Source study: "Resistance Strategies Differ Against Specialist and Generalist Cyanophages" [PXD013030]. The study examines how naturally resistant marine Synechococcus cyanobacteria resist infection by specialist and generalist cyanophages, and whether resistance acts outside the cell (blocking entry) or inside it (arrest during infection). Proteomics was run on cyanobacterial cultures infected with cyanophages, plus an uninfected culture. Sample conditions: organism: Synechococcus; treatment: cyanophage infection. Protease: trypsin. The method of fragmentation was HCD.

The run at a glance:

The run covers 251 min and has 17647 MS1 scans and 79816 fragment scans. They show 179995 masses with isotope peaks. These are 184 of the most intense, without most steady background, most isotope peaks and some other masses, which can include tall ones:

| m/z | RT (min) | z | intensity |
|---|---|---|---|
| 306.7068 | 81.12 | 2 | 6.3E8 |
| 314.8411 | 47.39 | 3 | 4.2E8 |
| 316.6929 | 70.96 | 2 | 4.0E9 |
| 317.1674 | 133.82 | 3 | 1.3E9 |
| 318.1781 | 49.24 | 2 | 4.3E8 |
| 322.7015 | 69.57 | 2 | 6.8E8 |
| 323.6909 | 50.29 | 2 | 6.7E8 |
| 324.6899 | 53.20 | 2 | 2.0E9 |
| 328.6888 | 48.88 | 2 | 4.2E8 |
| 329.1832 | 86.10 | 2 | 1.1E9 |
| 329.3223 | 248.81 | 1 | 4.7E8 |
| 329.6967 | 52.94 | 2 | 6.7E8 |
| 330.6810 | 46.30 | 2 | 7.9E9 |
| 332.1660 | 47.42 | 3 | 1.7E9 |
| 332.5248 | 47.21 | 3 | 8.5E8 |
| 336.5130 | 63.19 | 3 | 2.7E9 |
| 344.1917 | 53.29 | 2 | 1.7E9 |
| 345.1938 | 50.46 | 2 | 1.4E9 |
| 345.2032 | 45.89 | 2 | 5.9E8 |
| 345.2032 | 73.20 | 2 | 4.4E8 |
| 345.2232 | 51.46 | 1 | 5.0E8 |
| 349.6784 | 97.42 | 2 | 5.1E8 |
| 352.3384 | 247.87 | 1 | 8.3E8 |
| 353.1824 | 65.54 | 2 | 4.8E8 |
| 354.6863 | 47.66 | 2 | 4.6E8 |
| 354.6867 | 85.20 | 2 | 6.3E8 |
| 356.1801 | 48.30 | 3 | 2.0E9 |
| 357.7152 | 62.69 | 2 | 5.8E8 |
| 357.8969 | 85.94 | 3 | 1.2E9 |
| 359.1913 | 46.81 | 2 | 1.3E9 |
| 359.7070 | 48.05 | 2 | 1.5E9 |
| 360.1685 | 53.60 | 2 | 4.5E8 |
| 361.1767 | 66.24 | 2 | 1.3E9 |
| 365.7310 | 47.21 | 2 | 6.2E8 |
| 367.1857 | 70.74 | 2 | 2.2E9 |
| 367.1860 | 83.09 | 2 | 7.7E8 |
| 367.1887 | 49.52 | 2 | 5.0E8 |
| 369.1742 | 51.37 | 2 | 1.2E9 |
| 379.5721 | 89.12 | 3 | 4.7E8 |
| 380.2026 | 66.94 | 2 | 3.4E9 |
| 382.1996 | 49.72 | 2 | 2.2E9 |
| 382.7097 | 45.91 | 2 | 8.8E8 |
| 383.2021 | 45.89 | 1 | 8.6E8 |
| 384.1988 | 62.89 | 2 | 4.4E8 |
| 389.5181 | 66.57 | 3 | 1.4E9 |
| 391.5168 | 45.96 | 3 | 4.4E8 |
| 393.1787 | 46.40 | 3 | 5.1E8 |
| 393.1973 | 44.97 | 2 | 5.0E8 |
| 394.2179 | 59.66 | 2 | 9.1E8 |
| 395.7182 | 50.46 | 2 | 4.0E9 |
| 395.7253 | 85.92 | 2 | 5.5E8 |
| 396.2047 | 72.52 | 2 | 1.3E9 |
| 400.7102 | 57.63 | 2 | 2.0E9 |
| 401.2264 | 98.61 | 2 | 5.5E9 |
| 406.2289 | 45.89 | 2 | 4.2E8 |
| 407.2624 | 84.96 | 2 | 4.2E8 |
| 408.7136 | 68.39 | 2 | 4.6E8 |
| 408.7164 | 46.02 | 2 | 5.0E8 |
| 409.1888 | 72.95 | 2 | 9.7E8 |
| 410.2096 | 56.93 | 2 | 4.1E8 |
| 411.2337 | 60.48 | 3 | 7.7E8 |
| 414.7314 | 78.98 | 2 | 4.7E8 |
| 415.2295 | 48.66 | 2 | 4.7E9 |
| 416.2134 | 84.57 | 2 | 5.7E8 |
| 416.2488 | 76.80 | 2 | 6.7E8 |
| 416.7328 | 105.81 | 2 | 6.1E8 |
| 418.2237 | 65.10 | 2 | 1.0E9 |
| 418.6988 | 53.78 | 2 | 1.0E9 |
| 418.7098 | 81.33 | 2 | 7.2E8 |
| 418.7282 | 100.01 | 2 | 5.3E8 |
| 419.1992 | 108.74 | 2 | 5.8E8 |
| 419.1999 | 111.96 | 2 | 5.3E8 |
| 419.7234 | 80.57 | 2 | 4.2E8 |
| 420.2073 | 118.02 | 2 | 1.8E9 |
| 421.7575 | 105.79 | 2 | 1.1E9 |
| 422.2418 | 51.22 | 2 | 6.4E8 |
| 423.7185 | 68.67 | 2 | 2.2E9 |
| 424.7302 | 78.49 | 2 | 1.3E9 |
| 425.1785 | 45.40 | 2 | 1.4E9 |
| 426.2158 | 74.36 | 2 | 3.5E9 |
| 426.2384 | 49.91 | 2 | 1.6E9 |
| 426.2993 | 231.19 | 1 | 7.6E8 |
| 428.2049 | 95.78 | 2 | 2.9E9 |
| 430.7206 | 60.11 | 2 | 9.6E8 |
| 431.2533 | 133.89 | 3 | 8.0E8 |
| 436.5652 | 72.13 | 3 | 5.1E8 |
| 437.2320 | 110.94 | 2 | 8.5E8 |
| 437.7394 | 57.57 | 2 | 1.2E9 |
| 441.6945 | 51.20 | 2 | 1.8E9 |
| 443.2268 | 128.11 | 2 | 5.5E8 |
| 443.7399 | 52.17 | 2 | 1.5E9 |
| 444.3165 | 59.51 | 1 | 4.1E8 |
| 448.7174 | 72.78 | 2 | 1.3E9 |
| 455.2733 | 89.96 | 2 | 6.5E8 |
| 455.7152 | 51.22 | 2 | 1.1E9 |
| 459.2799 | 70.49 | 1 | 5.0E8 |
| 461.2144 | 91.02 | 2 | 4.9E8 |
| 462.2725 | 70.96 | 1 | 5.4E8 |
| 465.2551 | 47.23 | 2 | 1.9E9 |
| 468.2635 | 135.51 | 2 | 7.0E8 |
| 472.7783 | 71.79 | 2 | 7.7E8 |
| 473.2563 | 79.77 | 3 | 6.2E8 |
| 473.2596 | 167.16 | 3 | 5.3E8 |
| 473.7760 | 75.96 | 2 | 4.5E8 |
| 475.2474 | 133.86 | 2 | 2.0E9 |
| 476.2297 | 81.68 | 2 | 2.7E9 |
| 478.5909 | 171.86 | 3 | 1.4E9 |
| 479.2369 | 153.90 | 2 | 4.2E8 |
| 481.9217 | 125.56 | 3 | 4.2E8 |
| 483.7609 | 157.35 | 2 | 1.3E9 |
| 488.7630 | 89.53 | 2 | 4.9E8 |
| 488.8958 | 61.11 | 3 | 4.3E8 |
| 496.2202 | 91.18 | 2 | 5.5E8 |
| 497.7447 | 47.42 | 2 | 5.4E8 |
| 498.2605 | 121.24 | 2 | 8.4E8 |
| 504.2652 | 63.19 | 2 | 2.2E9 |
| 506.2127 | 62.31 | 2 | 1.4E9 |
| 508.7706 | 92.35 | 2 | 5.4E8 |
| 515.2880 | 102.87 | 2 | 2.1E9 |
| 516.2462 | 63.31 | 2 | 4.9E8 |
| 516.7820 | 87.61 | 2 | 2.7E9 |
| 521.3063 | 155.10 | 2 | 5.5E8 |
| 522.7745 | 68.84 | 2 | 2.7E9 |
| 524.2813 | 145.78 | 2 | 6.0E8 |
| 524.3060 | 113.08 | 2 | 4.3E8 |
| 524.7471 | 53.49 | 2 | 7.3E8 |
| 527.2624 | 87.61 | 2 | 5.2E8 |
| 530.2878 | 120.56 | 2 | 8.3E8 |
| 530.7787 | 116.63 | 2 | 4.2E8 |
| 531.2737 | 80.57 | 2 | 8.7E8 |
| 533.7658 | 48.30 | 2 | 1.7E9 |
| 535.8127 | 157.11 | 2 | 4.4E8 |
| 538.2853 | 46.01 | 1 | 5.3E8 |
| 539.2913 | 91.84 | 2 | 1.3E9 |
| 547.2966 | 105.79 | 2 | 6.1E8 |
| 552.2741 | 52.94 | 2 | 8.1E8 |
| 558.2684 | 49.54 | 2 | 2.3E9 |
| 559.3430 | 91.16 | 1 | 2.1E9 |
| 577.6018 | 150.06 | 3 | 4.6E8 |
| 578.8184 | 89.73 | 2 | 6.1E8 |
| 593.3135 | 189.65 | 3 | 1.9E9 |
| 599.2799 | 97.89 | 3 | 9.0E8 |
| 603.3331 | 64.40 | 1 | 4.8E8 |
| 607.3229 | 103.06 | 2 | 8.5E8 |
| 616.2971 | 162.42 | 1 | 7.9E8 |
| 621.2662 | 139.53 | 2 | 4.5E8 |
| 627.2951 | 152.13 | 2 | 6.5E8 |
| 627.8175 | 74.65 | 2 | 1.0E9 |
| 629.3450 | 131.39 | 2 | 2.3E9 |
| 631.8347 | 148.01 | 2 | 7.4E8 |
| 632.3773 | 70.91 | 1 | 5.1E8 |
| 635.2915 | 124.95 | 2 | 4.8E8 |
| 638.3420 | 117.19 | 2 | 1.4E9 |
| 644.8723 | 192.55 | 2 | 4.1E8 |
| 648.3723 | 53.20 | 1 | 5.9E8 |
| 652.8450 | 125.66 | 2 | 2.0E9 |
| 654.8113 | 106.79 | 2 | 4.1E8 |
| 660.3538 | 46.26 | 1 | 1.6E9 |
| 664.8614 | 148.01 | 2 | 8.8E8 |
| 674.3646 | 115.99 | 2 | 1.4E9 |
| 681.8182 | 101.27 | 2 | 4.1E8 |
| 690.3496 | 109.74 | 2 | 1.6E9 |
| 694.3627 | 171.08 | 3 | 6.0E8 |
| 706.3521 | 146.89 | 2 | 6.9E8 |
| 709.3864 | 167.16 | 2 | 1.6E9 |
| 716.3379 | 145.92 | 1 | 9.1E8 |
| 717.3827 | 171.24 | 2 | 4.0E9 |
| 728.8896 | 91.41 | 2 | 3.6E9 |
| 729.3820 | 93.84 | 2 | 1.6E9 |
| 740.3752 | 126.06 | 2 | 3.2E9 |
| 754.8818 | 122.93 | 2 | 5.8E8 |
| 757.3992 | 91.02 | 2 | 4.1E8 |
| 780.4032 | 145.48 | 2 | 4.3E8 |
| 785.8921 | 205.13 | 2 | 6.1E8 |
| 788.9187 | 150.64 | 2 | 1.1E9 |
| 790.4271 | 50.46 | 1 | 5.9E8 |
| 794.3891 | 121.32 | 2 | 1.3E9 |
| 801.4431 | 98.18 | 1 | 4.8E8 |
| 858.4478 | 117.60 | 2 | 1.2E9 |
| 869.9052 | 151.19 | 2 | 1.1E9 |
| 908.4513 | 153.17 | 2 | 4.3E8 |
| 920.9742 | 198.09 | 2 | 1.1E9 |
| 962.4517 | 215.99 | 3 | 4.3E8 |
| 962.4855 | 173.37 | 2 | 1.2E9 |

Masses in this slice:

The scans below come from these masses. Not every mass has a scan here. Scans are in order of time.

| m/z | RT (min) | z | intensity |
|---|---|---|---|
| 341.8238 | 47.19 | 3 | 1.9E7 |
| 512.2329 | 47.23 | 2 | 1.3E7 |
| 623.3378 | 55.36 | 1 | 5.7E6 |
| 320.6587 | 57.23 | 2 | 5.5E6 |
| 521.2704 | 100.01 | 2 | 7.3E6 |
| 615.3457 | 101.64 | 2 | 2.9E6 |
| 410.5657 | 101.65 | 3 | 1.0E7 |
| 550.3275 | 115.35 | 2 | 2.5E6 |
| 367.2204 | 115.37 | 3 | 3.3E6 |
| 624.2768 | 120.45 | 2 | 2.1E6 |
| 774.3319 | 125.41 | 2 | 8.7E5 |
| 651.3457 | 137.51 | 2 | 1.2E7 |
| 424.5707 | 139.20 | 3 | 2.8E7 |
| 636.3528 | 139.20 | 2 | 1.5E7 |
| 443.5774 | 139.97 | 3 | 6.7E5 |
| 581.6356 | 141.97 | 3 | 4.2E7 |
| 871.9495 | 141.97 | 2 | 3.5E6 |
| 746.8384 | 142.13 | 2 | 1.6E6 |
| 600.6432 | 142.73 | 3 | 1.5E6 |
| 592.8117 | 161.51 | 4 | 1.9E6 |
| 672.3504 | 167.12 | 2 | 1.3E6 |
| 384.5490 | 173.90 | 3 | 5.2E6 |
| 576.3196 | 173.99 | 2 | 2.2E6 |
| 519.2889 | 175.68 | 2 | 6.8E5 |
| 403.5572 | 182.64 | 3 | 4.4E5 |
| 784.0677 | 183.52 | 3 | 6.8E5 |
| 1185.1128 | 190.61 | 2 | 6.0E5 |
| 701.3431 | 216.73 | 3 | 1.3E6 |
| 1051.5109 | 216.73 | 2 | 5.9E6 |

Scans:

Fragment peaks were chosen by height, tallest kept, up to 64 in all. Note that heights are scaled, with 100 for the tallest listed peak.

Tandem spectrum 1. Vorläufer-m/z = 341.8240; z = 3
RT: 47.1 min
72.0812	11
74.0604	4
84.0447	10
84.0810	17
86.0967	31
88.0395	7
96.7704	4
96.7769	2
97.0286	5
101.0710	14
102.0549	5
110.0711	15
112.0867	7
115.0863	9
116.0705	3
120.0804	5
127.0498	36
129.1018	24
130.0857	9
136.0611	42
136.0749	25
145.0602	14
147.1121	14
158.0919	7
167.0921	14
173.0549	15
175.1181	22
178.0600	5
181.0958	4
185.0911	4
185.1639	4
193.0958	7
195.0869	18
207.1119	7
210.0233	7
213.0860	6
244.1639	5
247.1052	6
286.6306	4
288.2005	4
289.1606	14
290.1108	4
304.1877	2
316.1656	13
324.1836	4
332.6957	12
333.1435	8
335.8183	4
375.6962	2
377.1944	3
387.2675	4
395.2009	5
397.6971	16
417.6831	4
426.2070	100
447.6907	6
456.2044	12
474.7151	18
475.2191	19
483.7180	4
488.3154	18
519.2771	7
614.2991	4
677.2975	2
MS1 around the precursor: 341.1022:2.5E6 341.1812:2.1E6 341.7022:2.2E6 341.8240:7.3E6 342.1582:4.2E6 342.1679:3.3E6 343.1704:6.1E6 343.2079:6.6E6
Peaks accounted for:
Imm-E-H2O	84.0447
Imm-D	88.0395
Imm-E	102.0549
Imm-R-NH3	112.0867
Imm-Y	136.0749
a2	145.0602
y1-NH3	158.0919
b2	173.0549
y1	175.1181
y3	289.1606
y6++	316.1656
p-H2O+++	335.8183
internal GYR	377.1944
y7++	397.6971
y8++	426.2070
y9-H2O++	474.7151
y5	475.2191
y9++	483.7180
y6-NH3	614.2991
Possible sequences:
* GDGYRGEGGR	secure, 99%

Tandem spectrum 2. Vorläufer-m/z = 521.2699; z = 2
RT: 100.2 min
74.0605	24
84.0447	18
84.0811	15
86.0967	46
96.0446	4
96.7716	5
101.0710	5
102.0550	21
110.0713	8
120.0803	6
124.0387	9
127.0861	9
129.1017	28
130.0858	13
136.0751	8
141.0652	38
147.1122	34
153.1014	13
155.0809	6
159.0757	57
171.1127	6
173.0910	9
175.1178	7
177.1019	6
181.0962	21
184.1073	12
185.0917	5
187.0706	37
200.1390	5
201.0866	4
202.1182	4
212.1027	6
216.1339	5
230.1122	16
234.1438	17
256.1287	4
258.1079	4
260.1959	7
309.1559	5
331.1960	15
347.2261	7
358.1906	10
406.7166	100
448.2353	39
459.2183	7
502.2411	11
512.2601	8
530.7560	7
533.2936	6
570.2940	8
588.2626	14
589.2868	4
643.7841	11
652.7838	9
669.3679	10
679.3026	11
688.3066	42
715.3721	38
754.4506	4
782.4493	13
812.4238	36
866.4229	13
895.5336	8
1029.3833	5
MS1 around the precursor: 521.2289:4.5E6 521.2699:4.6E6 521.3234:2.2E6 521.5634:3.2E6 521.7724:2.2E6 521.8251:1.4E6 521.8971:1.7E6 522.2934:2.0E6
Peaks accounted for:
Imm-T	74.0605
Imm-K-NH3	84.0811
a2	101.0710
y1-H2O	129.1017
y1-NH3	130.0858
y1	147.1122
a3	202.1182
b3-H2O	212.1027
y2-H2O	216.1339
b3	230.1122
y2	234.1438
internal GTP	256.1287
b4-H2O	309.1559
y3	331.1960
y6++	358.1906
y7++	406.7166
y8-H2O++	448.2353
p-H2O++	512.2601
y6	715.3721
y7	812.4238
Possible sequences:
* AGTPPTWPSK	secure, 99%

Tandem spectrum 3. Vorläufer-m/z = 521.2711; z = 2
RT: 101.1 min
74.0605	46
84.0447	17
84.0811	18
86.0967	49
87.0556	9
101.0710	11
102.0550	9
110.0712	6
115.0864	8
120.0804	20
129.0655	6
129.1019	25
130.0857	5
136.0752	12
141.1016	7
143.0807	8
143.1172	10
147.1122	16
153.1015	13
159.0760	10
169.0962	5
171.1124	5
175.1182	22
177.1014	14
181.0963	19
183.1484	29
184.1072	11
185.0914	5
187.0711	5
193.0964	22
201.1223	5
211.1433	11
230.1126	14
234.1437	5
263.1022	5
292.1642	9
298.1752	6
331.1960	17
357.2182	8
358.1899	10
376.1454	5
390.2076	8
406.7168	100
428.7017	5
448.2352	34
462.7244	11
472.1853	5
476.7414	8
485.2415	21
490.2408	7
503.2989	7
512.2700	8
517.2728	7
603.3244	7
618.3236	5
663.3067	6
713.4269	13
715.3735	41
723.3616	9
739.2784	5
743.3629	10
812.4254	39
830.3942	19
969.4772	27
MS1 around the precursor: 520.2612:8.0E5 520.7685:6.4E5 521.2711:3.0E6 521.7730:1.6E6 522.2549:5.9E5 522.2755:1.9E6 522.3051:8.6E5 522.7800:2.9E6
Same precursor as scan 2. Recurring here: that scan's b3, y1, y2, y3, y6, y6++, y7 and y7++.
Peaks accounted for:
Imm-T	74.0605
Imm-K-NH3	84.0811
a2	101.0710
b2	129.0655
y1-H2O	129.1019
y1-NH3	130.0857
y1	147.1122
b3	230.1126
y2	234.1437
y3	331.1960
y6++	358.1899
y7++	406.7168
y8-H2O++	448.2352
y9-H2O++	476.7414
y4	517.2728
y5	618.3236
y6	715.3735
y7	812.4254
Possible sequences:
* AGTPPTWPSK	secure, 99%

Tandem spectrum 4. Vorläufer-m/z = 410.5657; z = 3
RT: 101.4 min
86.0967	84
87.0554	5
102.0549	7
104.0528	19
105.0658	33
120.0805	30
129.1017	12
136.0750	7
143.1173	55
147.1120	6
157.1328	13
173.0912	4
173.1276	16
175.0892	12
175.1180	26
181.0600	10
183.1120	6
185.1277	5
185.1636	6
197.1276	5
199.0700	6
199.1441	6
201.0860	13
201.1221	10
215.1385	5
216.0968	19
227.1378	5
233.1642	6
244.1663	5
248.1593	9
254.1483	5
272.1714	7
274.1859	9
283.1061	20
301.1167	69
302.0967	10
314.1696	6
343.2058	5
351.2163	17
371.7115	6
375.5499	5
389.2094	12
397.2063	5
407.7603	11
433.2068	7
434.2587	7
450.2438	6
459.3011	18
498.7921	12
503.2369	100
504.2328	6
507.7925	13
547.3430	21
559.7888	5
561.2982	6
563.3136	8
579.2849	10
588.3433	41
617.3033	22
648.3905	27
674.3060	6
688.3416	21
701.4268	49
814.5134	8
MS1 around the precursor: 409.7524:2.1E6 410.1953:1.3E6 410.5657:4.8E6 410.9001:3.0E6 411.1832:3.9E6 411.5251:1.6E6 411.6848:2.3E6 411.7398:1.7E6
Peaks accounted for:
Imm-L/I	86.0967
Imm-E	102.0549
y1	175.1180
b2-NH3	199.0700
b2	216.0968
y2	274.1859
internal EAI	314.1696
y5++	351.2163
y6++	407.7603
y3	459.3011
y8-H2O++	498.7921
y8++	507.7925
y9-NH3++	563.3136
y4	588.3433
y5	701.4268
y6	814.5134
Possible sequences:
* SQEAILEK[Carbamidomethyl]VR	favoured, 75%

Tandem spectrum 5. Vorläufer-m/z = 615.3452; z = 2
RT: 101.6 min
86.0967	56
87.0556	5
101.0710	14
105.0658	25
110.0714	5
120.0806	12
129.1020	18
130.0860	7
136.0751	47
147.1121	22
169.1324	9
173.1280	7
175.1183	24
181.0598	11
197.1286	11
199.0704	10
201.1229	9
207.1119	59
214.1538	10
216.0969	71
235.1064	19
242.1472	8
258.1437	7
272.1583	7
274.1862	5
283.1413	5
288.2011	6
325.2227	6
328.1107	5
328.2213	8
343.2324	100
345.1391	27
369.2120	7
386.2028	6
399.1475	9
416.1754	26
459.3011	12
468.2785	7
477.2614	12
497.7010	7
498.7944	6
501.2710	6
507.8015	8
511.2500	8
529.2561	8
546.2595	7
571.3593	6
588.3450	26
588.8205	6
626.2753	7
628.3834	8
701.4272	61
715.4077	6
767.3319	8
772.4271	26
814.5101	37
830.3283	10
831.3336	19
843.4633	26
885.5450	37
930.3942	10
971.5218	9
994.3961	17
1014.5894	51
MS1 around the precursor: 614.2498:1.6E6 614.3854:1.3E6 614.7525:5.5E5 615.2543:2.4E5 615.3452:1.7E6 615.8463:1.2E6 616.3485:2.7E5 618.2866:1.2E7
Peaks accounted for:
Imm-L/I	86.0967
Imm-Q	101.0710
y1	175.1183
b2-NH3	199.0704
b2	216.0969
y2	274.1862
b3-NH3	328.1107
b3	345.1391
b4-NH3	399.1475
b4	416.1754
y3	459.3011
y8-H2O++	498.7944
y8++	507.8015
b5-H2O	511.2500
b5	529.2561
y4	588.3450
y5	701.4272
y6	814.5101
y7	885.5450
y8	1014.5894
Possible sequences:
* SQEAILEK[Carbamidomethyl]VR	favoured, 75%

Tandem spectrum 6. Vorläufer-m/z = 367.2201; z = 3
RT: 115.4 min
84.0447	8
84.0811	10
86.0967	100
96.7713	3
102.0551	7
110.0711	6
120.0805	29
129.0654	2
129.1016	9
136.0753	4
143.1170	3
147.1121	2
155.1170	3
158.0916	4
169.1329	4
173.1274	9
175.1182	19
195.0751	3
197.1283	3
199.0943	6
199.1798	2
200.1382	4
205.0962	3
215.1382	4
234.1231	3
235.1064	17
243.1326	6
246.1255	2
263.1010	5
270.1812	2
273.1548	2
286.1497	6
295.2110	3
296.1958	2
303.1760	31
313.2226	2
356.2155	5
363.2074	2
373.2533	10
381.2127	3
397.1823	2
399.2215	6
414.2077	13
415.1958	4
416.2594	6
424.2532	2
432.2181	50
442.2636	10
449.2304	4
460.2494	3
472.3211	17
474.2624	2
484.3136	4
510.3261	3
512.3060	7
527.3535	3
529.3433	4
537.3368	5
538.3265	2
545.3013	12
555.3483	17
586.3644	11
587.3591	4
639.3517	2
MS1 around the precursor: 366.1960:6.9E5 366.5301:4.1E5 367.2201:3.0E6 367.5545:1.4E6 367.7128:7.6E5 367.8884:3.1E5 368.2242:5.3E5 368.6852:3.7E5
Peaks accounted for:
Imm-E-H2O	84.0447
Imm-K-NH3	84.0811
Imm-L/I	86.0967
Imm-E	102.0551
y1-NH3	158.0916
y1	175.1182
b2	200.1382
internal LE-CO	215.1382
internal LE	243.1326
y4++	273.1548
y2-NH3	286.1497
b3-H2O	295.2110
b3-NH3	296.1958
y2	303.1760
b3	313.2226
internal LEL	356.2155
y3-H2O	414.2077
y3-NH3	415.1958
b4-H2O	424.2532
y3	432.2181
b4	442.2636
internal KLEL	484.3136
a5	527.3535
b5-H2O	537.3368
b5-NH3	538.3265
y4	545.3013
b5	555.3483
Possible sequences:
* AKLELLEQR	secure, 99%

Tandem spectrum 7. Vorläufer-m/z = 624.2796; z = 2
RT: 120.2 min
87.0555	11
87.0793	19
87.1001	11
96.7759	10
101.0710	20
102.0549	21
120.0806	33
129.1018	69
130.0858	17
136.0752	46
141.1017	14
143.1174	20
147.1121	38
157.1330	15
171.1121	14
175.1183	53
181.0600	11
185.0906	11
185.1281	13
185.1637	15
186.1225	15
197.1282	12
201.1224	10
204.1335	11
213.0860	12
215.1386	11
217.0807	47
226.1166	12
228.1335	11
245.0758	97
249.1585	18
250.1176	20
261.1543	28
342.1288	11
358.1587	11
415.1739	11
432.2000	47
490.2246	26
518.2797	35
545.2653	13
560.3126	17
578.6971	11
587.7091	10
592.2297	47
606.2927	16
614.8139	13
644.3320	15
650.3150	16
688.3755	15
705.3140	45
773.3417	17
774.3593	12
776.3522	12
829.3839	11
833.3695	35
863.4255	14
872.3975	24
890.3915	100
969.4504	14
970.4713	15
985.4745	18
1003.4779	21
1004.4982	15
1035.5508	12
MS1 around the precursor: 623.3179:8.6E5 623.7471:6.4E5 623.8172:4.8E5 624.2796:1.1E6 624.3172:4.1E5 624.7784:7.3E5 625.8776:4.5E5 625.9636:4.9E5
Peaks accounted for:
Imm-E	102.0549
y1	175.1183
a2	217.0807
internal LGG	228.1335
b2	245.0758
b3	358.1587
y3-NH3	415.1739
y3	432.2000
y4	592.2297
y5	705.3140
y6	776.3522
y7	833.3695
y8	890.3915
y9	1003.4779
Possible sequences:
* DELGGALC[Carbamidomethyl]PC[Carbamidomethyl]R	secure, 99%

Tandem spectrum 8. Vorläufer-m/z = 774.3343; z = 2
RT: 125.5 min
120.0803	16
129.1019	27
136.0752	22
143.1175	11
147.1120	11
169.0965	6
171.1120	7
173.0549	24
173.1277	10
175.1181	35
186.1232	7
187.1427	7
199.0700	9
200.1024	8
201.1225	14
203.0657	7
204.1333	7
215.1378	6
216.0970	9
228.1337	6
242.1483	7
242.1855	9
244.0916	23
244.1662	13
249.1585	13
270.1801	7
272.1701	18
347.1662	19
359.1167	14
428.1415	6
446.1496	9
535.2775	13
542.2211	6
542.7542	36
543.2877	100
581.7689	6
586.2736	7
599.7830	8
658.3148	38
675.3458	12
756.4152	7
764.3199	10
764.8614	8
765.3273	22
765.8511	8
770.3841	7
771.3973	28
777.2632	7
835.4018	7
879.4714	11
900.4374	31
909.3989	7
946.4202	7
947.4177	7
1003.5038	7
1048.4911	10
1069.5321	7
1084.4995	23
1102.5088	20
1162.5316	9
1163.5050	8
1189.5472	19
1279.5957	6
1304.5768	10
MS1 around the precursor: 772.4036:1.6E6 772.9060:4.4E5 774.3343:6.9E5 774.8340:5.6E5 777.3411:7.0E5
Peaks accounted for:
b2	173.0549
y1	175.1181
internal DS	203.0657
a3	216.0970
b3	244.0916
y3	347.1662
b4	359.1167
b5-H2O	428.1415
b5	446.1496
y9-H2O++	542.7542
y5	543.2877
y10-H2O++	586.2736
y6	658.3148
p-H2O++	765.3273
y7	771.3973
b7	777.2632
y8	900.4374
y9-H2O	1084.4995
y9	1102.5088
y10	1189.5472
y11	1304.5768
Possible sequences:
* DGADSW[Oxidation]EIDPVGDR	probable, 90%

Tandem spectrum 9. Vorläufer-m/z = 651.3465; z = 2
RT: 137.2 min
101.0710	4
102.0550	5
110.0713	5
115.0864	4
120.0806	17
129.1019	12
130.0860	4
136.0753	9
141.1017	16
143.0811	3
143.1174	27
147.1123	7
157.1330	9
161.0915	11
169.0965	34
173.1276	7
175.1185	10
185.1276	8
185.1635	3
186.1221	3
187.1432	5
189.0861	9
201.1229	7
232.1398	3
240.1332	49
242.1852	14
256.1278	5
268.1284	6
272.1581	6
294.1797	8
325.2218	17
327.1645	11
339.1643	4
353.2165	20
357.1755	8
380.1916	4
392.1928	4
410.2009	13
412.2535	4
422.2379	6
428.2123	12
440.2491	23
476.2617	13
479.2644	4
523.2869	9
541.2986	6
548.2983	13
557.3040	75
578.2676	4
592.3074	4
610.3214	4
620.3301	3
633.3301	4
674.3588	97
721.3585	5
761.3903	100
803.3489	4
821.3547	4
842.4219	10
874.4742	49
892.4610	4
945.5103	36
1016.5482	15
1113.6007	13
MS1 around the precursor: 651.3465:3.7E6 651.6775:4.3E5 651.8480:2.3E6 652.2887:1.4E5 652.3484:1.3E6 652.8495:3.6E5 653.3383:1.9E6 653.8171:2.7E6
Peaks accounted for:
internal AA-CO	115.0864
Imm-F	120.0806
internal PA-CO	141.1017
internal AA	143.0811
internal AL-CO	157.1330
a2	161.0915
internal PA	169.0965
internal LS-CO	173.1276
y1	175.1185
internal AL	185.1276
b2	189.0861
internal LS	201.1229
y2	232.1398
internal PAA	240.1332
internal SPA	256.1278
b3-H2O	268.1284
internal ALS	272.1581
internal SPAA	327.1645
b4-H2O	339.1643
internal PAAL	353.2165
b4	357.1755
b5-H2O	410.2009
b5	428.2123
internal PAALS	440.2491
y4	476.2617
b6-H2O	523.2869
b6	541.2986
y11-H2O++	548.2983
y11++	557.3040
y12-NH3++	592.3074
b7-H2O	610.3214
y6	674.3588
y7	761.3903
y8	874.4742
y9	945.5103
y10	1016.5482
y11	1113.6007
Possible sequences:
* TSPAALSPTPFGR	secure, 99%

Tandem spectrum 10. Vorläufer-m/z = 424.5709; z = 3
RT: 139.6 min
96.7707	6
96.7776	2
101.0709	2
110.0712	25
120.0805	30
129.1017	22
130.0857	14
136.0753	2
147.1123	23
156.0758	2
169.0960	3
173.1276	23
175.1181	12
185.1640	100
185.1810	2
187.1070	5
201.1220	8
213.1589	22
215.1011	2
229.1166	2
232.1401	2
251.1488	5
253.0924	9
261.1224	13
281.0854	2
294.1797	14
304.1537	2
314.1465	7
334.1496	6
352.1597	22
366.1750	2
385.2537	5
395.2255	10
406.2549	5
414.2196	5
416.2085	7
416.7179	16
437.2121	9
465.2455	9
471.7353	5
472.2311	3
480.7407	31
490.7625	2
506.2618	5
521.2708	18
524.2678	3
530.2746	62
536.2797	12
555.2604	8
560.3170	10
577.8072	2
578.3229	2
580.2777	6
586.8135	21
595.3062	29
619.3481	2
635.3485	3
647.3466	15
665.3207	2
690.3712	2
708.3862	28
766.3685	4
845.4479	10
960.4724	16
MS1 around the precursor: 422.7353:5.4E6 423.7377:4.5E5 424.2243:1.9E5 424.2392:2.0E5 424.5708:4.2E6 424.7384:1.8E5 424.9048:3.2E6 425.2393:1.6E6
Peaks accounted for:
Imm-H	110.0712
Imm-F	120.0805
y1-H2O	129.1017
y1-NH3	130.0857
y1	147.1123
a2	185.1640
internal VD-CO	187.1070
b2	213.1589
internal VD	215.1011
internal HL	251.1488
internal DH	253.0924
y2	294.1797
internal VDH	352.1597
internal DHL	366.1750
y3	395.2255
y7-H2O++	414.2196
internal DHLA	437.2121
internal IVDH	465.2455
y8-H2O++	471.7353
y8-NH3++	472.2311
y8++	480.7407
y4-H2O	506.2618
y9-H2O++	521.2708
y4	524.2678
y9++	530.2746
y10-H2O++	577.8072
y10++	586.8135
y5	595.3062
y6	708.3862
y7	845.4479
y8	960.4724
Possible sequences:
* VIVDHLAETFK	secure, 99%

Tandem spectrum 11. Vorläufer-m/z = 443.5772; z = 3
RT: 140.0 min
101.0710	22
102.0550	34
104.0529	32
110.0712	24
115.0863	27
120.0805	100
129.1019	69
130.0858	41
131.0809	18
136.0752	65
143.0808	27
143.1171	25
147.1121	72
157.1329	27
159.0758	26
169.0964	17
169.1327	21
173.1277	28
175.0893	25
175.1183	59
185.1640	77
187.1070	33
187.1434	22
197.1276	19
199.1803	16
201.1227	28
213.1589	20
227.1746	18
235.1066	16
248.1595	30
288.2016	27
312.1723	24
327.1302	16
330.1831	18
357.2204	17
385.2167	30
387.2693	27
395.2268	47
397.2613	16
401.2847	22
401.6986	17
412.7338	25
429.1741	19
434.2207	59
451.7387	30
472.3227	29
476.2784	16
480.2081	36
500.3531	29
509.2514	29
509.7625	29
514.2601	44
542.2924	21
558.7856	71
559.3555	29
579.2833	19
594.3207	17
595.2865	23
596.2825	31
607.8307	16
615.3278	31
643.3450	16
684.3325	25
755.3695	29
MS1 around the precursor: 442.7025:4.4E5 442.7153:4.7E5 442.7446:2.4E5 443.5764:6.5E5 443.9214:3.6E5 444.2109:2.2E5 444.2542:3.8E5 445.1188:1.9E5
Against scan 10, the neutral mass is about 57.02 Da heavier. The peaks in common include scan 10's b2, y1 and y3. Moved by the same mass, divided by the ion's charge: that scan's y8++ to 509.2514, y9++ to 558.7856, y10++ to 615.3278.
Peaks accounted for:
Imm-E	102.0550
Imm-H	110.0712
Imm-F	120.0805
y1-H2O	129.1019
y1-NH3	130.0858
y1	147.1121
a2	185.1640
b2	213.1589
y3	395.2268
y7++	451.7387
y8++	509.2514
y9++	558.7856
y10++	615.3278
Possible sequences:
* VIVDH[Carbamidomethyl]LAETFK	uncertain, 50%
* VIVDHLAE[Carbamidomethyl]TFK	outside chance, 20%
The site of the modification is ambiguous.

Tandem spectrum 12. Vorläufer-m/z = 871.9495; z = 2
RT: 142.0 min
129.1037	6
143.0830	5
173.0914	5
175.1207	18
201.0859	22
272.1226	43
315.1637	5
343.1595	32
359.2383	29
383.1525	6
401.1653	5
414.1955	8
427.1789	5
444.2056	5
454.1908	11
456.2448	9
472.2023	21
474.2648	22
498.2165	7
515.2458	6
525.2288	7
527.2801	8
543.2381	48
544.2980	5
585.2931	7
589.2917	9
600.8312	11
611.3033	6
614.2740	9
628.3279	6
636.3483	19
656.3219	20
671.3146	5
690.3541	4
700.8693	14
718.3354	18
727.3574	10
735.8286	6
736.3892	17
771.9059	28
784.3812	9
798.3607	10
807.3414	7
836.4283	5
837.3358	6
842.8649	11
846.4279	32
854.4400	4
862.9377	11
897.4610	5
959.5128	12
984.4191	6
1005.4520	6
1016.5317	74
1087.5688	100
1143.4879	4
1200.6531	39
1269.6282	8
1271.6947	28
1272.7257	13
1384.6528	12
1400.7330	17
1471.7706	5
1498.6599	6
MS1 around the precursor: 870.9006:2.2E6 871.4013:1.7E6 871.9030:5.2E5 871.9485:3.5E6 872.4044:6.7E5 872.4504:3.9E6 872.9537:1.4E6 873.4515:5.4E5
Peaks accounted for:
a2	173.0914
y1	175.1207
b2	201.0859
b3	272.1226
a4	315.1637
b4	343.1595
y3	359.2383
internal EAAE	401.1653
a5	444.2056
b5-H2O	454.1908
b5	472.2023
y4	474.2648
a6	515.2458
b6-H2O	525.2288
b6	543.2381
y5	589.2917
y11++	600.8312
a7	628.3279
y12++	636.3483
b7	656.3219
y13++	700.8693
y6	718.3354
b8	727.3574
y14++	736.3892
y15++	771.9059
b9	784.3812
y16++	836.4283
y7	846.4279
p-H2O++	862.9377
b10	897.4610
y8	959.5128
y9	1016.5317
y10	1087.5688
y11	1200.6531
b13	1269.6282
y12	1271.6947
b14	1384.6528
y13	1400.7330
y14	1471.7706
Possible sequences:
* AEAAEAIAGLKEDDAIR	secure, 99%

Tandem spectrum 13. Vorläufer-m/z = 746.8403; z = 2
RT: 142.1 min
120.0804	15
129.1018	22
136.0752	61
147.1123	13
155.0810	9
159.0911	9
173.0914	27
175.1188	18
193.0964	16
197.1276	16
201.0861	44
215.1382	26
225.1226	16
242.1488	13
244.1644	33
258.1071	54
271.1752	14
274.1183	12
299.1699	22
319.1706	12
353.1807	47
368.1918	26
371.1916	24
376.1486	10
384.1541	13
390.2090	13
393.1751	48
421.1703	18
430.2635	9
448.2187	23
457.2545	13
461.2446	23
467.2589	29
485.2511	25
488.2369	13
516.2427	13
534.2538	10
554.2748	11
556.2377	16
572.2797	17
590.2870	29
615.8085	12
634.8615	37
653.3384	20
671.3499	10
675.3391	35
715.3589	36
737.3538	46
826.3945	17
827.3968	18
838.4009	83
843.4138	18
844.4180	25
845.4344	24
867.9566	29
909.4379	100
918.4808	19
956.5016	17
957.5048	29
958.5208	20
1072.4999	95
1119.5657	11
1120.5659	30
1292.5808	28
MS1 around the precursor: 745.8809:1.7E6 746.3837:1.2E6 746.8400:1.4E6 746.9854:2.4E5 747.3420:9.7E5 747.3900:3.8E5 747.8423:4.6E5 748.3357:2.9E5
Peaks accounted for:
Imm-F	120.0804
Imm-Y	136.0752
a2	173.0914
y1	175.1188
b2	201.0861
b3	258.1071
y3	319.1706
internal GYY	384.1541
y4	390.2090
a4	393.1751
b4	421.1703
y5	461.2446
y6-H2O	572.2797
y6	590.2870
y7	737.3538
y8	838.4009
y9	909.4379
y10	1072.4999
y12	1292.5808
Possible sequences:
* AEGYYATFEAAGSR	secure, 99%
Probable second peptide in the scan: ELQYLQGAVDEPK (2+), giving y1 147.1123, y2 244.1644, b3 371.1916, b4 534.2538, y7 715.3589, y8 843.4138, y9 956.5016, y10 1119.5657

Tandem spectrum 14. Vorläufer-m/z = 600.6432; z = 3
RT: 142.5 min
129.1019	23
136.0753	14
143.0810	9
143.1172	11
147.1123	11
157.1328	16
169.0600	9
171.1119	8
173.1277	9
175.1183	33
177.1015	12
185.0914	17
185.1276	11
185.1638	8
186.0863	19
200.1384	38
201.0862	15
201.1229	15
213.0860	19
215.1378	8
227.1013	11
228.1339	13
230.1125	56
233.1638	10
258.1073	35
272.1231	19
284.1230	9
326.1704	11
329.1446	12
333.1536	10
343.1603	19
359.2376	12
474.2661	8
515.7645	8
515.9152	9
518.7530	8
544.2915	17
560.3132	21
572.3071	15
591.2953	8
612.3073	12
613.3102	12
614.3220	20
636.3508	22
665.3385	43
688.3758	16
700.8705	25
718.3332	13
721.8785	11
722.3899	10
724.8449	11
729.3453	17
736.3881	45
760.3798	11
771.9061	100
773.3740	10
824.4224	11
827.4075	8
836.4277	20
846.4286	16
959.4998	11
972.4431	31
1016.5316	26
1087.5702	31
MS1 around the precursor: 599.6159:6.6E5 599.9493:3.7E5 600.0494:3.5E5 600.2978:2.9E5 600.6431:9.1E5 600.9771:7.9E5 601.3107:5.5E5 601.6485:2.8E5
Relative to scan 12, the neutral mass is about 57.02 Da heavier. Shared peaks include scan 12's y7, y9, y10, y12++, y13++, y14++, y15++ and y16++. Shifted by that mass: scan 12's b2 to 258.1073, b3 to 329.1446.
Peaks accounted for:
internal AA	143.0810
internal GL-CO	143.1172
internal AI-CO	157.1328
internal GL	171.1119
y1	175.1183
internal AI	185.1276
internal EA	201.0862
a2	230.1125
b2	258.1073
internal EAA	272.1231
b3	329.1446
internal AAEA	343.1603
y3	359.2376
y4	474.2661
y10++	544.2915
y12++	636.3508
y13++	700.8705
y6	718.3332
y14++	736.3881
y15++	771.9061
y16++	836.4277
y7	846.4286
y9	1016.5316
y10	1087.5702
Possible sequences:
* [Carbamidomethyl]-AEAAEAIAGLKEDDAIR	favoured, 70%
* AE[Carbamidomethyl]AAEAIAGLKEDDAIR	outside chance, 10%
The site of the modification is ambiguous.

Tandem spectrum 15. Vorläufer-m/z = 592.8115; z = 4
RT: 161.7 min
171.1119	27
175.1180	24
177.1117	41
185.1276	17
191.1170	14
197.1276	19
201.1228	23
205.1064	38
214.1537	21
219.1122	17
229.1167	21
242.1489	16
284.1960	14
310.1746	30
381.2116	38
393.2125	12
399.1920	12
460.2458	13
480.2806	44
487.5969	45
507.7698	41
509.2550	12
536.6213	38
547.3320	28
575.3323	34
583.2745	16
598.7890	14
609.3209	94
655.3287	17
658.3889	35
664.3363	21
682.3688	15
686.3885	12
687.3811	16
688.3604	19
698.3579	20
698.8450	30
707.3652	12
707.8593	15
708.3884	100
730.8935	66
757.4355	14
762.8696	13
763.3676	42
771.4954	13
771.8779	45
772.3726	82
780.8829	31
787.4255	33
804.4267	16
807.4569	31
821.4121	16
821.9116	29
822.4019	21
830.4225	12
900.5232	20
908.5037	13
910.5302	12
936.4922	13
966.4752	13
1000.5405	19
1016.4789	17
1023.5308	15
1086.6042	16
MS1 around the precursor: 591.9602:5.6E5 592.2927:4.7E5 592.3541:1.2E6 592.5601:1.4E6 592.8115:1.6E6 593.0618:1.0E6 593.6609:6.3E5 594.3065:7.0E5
Peaks accounted for:
internal VA	171.1119
internal LS	201.1228
a2	214.1537
internal EV	229.1167
b2	242.1489
y2	310.1746
y3	381.2116
y4	480.2806
y5	609.3209
b12-NH3++	664.3363
y6	708.3884
b14-H2O++	771.8779
b14-NH3++	772.3726
b14++	780.8829
y7	807.4569
b15-H2O++	821.4121
b15-H2O++ isotope	821.9116
b15++	830.4225
y8	936.4922
b9-NH3	1016.4789
y9	1023.5308
Possible sequences:
* QLSTEVHTHPTLSEVVEVAYK as its M+1 isotope	probable, 90%

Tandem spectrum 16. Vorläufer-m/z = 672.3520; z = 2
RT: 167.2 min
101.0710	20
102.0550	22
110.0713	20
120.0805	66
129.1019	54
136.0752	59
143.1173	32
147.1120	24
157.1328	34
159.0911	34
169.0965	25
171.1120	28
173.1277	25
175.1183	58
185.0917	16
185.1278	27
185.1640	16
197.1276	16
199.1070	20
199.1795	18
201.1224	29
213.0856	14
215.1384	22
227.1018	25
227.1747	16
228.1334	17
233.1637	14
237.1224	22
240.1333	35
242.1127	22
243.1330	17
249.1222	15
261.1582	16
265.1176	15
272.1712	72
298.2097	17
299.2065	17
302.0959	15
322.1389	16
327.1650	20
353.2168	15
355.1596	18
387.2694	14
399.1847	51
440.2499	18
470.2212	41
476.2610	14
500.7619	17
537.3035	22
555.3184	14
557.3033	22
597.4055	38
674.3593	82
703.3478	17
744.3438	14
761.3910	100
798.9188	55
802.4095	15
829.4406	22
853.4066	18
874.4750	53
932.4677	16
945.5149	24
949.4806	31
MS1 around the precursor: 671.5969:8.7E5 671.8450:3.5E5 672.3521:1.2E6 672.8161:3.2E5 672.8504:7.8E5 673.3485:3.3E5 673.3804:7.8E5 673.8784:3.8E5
Compared with scan 9, the neutral mass is about 42.01 Da heavier. Recurring here: that scan's y1, y4, y6, y7, y8, y9 and y11++. Moved by the same mass: scan 9's b4 to 399.1847, b5 to 470.2212.
Peaks accounted for:
Imm-F	120.0805
y1	175.1183
b2-H2O	213.0856
internal PAA	240.1333
internal SPAA	327.1650
internal PAAL	353.2168
b4	399.1847
internal PAALS	440.2499
b5	470.2212
y4	476.2610
internal PAALSP	537.3035
y11++	557.3033
y6	674.3593
y7	761.3910
y8	874.4750
y9	945.5149
Possible sequences:
* [Acetyl]-TSPAALSPTPFGR	secure, 99%

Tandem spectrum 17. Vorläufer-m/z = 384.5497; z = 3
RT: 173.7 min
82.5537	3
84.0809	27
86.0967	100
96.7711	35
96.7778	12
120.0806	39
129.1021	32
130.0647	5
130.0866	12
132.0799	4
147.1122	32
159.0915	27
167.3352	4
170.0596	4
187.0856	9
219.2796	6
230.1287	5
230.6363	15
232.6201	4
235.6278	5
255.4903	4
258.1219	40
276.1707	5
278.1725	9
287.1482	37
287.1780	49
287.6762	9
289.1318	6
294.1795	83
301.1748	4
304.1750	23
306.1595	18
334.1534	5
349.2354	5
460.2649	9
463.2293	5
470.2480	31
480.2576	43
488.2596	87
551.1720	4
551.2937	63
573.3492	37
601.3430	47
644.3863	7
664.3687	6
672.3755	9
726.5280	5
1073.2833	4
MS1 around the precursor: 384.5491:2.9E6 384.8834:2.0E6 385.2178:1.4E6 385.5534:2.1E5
Peaks accounted for:
Imm-K-NH3	84.0809
Imm-L/I	86.0967
Imm-F	120.0806
y1-H2O	129.1021
y1-NH3	130.0866
y1	147.1122
Imm-W	159.0915
internal AW-CO	230.1287
b4-H2O++	235.6278
internal AW	258.1219
y2-H2O	276.1707
b2-NH3	287.1482
y2	294.1795
b5++	301.1748
b2	304.1750
internal WF-CO	306.1595
internal WF	334.1534
a4	460.2649
y3-NH3	463.2293
b4-H2O	470.2480
y3	480.2576
b4	488.2596
y4	551.2937
a5	573.3492
b5	601.3430
a6	644.3863
b6	672.3755
Possible sequences:
* FRPSLAWFK	secure, 99%

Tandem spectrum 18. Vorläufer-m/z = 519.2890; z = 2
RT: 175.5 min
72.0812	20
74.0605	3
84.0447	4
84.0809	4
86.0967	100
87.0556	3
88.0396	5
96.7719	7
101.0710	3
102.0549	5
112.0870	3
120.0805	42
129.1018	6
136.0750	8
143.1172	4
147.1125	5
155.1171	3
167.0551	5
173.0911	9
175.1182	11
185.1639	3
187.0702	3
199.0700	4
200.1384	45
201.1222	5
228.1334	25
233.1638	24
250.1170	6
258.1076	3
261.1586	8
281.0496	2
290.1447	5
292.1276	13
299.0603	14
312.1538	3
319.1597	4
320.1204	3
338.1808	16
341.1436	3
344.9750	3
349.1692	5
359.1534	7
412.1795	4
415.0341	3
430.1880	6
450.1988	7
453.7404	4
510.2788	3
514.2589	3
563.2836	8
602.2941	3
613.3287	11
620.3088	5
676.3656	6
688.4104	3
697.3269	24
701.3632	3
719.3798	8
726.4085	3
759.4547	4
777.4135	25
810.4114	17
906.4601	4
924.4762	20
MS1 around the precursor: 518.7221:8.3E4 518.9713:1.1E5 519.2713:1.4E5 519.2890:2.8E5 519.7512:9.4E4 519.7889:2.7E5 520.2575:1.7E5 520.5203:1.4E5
Peaks accounted for:
Imm-T	74.0605
Imm-K-NH3	84.0809
Imm-L/I	86.0967
Imm-D	88.0396
Imm-F	120.0805
y1-H2O	129.1018
y1	147.1125
a2	233.1638
b2	261.1586
y3	319.1597
y4	450.1988
y8-H2O++	453.7404
p-H2O++	510.2788
y5	563.2836
y6	676.3656
y7	777.4135
y8	924.4762
Possible sequences:
* IFTILMGDK	secure, 99%

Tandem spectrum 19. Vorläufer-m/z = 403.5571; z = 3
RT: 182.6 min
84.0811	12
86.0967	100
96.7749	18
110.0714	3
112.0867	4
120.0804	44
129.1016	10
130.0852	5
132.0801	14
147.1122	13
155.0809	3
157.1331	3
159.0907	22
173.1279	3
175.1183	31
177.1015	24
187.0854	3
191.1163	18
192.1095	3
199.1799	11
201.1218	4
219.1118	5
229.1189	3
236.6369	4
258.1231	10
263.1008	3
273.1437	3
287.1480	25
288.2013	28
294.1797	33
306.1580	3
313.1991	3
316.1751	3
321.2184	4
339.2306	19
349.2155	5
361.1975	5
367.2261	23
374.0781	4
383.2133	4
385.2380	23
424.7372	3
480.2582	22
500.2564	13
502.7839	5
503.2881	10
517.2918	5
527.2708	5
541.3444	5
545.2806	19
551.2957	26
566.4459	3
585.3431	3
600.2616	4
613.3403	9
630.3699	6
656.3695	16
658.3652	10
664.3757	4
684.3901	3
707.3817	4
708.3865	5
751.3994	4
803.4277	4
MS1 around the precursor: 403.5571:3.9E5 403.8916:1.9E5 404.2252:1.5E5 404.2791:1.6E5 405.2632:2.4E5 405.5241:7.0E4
Against scan 17, the neutral mass is about 57.02 Da heavier. The peaks in common include that scan's y1, y2, y3 and y4. Moved by the same mass: that scan's b2 to 361.1975, b4 to 545.2806, b5 to 658.3652.
Peaks accounted for:
Imm-K-NH3	84.0811
Imm-L/I	86.0967
Imm-R-NH3	112.0867
Imm-F	120.0804
y1-H2O	129.1016
y1-NH3	130.0852
y1	147.1122
Imm-W	159.0907
internal SL-CO	173.1279
a1	177.1015
internal SL	201.1218
internal AW	258.1231
b4++	273.1437
y2	294.1797
b2	361.1975
y7++	424.7372
y3	480.2582
y8++	502.7839
b4-H2O	527.2708
b4	545.2806
y4	551.2957
a5	630.3699
b5	658.3652
y5	664.3757
Possible sequences:
* [Carbamidomethyl]-FRPSLAWFK	probable, 85%

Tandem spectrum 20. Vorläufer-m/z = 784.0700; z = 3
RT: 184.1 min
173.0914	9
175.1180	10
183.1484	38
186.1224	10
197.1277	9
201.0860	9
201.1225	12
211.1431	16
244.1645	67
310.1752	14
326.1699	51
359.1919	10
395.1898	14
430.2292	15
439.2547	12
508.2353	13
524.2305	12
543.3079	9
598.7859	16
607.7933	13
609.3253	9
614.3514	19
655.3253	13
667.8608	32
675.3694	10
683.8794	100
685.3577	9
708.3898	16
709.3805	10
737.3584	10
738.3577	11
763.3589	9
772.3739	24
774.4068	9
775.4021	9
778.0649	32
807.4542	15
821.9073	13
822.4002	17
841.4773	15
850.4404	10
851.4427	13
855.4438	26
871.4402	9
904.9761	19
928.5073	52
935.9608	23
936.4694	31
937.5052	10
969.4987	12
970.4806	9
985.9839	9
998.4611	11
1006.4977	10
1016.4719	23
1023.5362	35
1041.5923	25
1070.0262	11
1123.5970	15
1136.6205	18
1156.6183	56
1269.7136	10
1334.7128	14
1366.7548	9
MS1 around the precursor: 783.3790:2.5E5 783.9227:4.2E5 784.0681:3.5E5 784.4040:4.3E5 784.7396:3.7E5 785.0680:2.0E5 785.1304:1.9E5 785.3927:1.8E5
Peaks accounted for:
a2	197.1277
y2	310.1752
b4-H2O	395.1898
b5-H2O	524.2305
b11-H2O++	598.7859
b11++	607.7933
y5	609.3253
b12-H2O++	655.3253
y12++	667.8608
y6	708.3898
b14-H2O++	763.3589
b14++	772.3739
p-H2O+++	778.0649
y7	807.4542
b15++	821.9073
y15++	855.4438
b16++	871.4402
y16++	904.9761
b17++	935.9608
b17++ isotope	936.4694
y17++	969.4987
b9-H2O	998.4611
y9-NH3	1006.4977
b9	1016.4719
y9	1023.5362
y10	1136.6205
y12	1334.7128
Possible sequences:
* [Gln->pyro-Glu]-QLSTEVHTHPTLSEVVEVAYK	secure, 99%

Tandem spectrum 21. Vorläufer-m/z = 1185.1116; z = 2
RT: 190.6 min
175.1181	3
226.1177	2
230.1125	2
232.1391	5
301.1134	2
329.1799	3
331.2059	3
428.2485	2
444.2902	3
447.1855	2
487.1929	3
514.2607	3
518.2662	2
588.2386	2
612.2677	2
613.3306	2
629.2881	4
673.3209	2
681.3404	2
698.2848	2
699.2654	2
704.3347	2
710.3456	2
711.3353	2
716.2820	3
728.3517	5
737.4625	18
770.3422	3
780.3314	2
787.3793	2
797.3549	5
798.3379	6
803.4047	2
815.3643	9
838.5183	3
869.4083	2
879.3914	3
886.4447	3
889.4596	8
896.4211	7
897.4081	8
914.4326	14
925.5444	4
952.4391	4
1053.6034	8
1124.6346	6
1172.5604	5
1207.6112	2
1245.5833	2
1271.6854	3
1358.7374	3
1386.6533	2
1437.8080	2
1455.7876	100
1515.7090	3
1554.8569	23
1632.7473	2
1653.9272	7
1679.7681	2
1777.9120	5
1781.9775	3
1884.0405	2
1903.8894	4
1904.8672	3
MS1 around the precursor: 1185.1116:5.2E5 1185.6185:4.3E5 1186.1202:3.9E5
Peaks accounted for:
y1	175.1181
internal QT	230.1125
y2	232.1391
internal DGQ	301.1134
internal TQV	329.1799
y3	331.2059
internal TQVV	428.2485
y4	444.2902
b4	487.1929
b5	588.2386
b6-H2O	698.2848
b6-NH3	699.2654
y7	737.4625
b7-H2O	797.3549
b7-NH3	798.3379
b7	815.3643
y8	838.5183
b8-H2O	896.4211
b8-NH3	897.4081
b8	914.4326
y9	925.5444
y11	1053.6034
y12	1124.6346
b11	1245.5833
y14	1358.7374
y15	1455.7876
y16	1554.8569
b16	1632.7473
y17	1653.9272
y18	1781.9775
Possible sequences:
* WDGQTQVVPSFAGASTPPVIVGR	secure, 99%

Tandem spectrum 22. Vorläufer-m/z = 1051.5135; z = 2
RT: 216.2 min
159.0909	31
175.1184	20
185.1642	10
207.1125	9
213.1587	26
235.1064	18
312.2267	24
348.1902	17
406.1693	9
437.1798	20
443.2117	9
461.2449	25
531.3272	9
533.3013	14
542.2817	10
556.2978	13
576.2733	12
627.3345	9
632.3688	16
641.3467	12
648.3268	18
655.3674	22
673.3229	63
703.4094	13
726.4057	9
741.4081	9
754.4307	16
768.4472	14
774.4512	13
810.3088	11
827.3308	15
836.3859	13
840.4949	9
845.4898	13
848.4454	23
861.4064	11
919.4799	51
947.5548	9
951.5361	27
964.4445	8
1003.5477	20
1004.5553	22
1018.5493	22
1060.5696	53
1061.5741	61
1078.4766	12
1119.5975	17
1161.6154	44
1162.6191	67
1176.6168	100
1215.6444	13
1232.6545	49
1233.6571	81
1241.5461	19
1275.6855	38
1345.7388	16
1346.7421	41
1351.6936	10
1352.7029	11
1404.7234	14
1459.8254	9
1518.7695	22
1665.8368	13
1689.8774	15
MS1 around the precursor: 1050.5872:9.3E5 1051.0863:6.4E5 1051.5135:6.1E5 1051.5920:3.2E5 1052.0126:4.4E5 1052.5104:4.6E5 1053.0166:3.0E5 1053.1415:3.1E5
Peaks accounted for:
Imm-W	159.0909
y1	175.1184
b3	437.1798
y5	533.3013
y6	648.3268
b6-NH3	810.3088
b6	827.3308
y8	848.4454
y9	919.4799
y10	1018.5493
y11	1119.5975
y12	1176.6168
y13	1275.6855
y14	1404.7234
y15	1518.7695
y16	1665.8368
Possible sequences:
* SYWFNEVGTVASIDTSGIR	secure, 99%

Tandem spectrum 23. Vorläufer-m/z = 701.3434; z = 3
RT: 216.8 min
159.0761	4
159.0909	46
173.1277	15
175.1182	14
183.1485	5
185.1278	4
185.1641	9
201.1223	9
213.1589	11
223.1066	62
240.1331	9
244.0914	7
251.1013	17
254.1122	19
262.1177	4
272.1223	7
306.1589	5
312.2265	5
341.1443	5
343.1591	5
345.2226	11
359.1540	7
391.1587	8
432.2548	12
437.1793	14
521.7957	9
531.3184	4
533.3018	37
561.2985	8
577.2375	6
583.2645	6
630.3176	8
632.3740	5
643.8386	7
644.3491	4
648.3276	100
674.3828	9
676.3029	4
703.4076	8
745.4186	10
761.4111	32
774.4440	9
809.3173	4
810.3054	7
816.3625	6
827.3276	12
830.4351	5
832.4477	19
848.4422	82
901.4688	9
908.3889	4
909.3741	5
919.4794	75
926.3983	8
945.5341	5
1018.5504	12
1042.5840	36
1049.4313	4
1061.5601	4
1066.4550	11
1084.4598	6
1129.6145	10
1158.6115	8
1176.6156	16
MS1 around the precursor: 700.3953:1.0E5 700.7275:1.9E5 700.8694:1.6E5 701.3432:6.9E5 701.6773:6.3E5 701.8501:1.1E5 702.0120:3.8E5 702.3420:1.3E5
Same neutral mass as scan 22, in a different charge state. The peaks in common include scan 22's b6, y1, y5, y6, y8, y9, y10 and y12.
Peaks accounted for:
internal GT	159.0761
Imm-W	159.0909
internal TV-CO	173.1277
y1	175.1182
internal TV	201.1223
a2	223.1066
internal NE	244.0914
b2	251.1013
internal FN	262.1177
internal NEV	343.1591
y3	345.2226
internal FNE	391.1587
y4	432.2548
b3	437.1793
y5	533.3018
internal WFNE	577.2375
y6-H2O	630.3176
y6	648.3276
y7	761.4111
b6-H2O	809.3173
b6-NH3	810.3054
b6	827.3276
y8-H2O	830.4351
y8	848.4422
y9-H2O	901.4688
b7-H2O	908.3889
b7-NH3	909.3741
y9	919.4794
b7	926.3983
y10	1018.5504
b9-H2O	1066.4550
b9	1084.4598
y12-H2O	1158.6115
y12	1176.6156
Possible sequences:
* SYWFNEVGTVASIDTSGIR	secure, 99%

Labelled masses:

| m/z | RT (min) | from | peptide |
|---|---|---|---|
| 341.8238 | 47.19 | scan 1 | GDGYRGEGGR |
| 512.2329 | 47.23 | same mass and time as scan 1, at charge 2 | GDGYRGEGGR |
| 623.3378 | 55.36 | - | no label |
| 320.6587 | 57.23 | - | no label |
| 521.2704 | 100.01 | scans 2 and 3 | AGTPPTWPSK |
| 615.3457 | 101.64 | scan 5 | SQEAILEK[Carbamidomethyl]VR (uncertain) |
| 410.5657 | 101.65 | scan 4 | SQEAILEK[Carbamidomethyl]VR (uncertain) |
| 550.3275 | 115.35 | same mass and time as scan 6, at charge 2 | AKLELLEQR |
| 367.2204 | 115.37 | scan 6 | AKLELLEQR |
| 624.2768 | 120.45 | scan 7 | DELGGALC[Carbamidomethyl]PC[Carbamidomethyl]R |
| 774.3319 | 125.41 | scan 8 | DGADSW[Oxidation]EIDPVGDR |
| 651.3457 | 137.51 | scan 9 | TSPAALSPTPFGR |
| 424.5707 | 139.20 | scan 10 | VIVDHLAETFK |
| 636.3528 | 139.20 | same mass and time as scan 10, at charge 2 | VIVDHLAETFK |
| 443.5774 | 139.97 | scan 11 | VIVDH[Carbamidomethyl]LAETFK (uncertain) |
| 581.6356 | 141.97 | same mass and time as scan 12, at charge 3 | AEAAEAIAGLKEDDAIR |
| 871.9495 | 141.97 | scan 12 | AEAAEAIAGLKEDDAIR |
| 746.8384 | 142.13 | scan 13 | AEGYYATFEAAGSR |
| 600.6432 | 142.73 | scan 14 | [Carbamidomethyl]-AEAAEAIAGLKEDDAIR (uncertain) |
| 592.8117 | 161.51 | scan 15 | QLSTEVHTHPTLSEVVEVAYK as its M+1 isotope |
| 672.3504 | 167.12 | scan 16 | [Acetyl]-TSPAALSPTPFGR |
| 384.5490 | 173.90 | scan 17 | FRPSLAWFK |
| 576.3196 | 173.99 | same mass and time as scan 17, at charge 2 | FRPSLAWFK |
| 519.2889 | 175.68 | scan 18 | IFTILMGDK |
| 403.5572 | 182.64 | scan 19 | [Carbamidomethyl]-FRPSLAWFK |
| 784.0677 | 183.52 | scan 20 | [Gln->pyro-Glu]-QLSTEVHTHPTLSEVVEVAYK |
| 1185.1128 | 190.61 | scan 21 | WDGQTQVVPSFAGASTPPVIVGR |
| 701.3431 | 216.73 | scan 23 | SYWFNEVGTVASIDTSGIR |
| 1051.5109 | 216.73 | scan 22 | SYWFNEVGTVASIDTSGIR |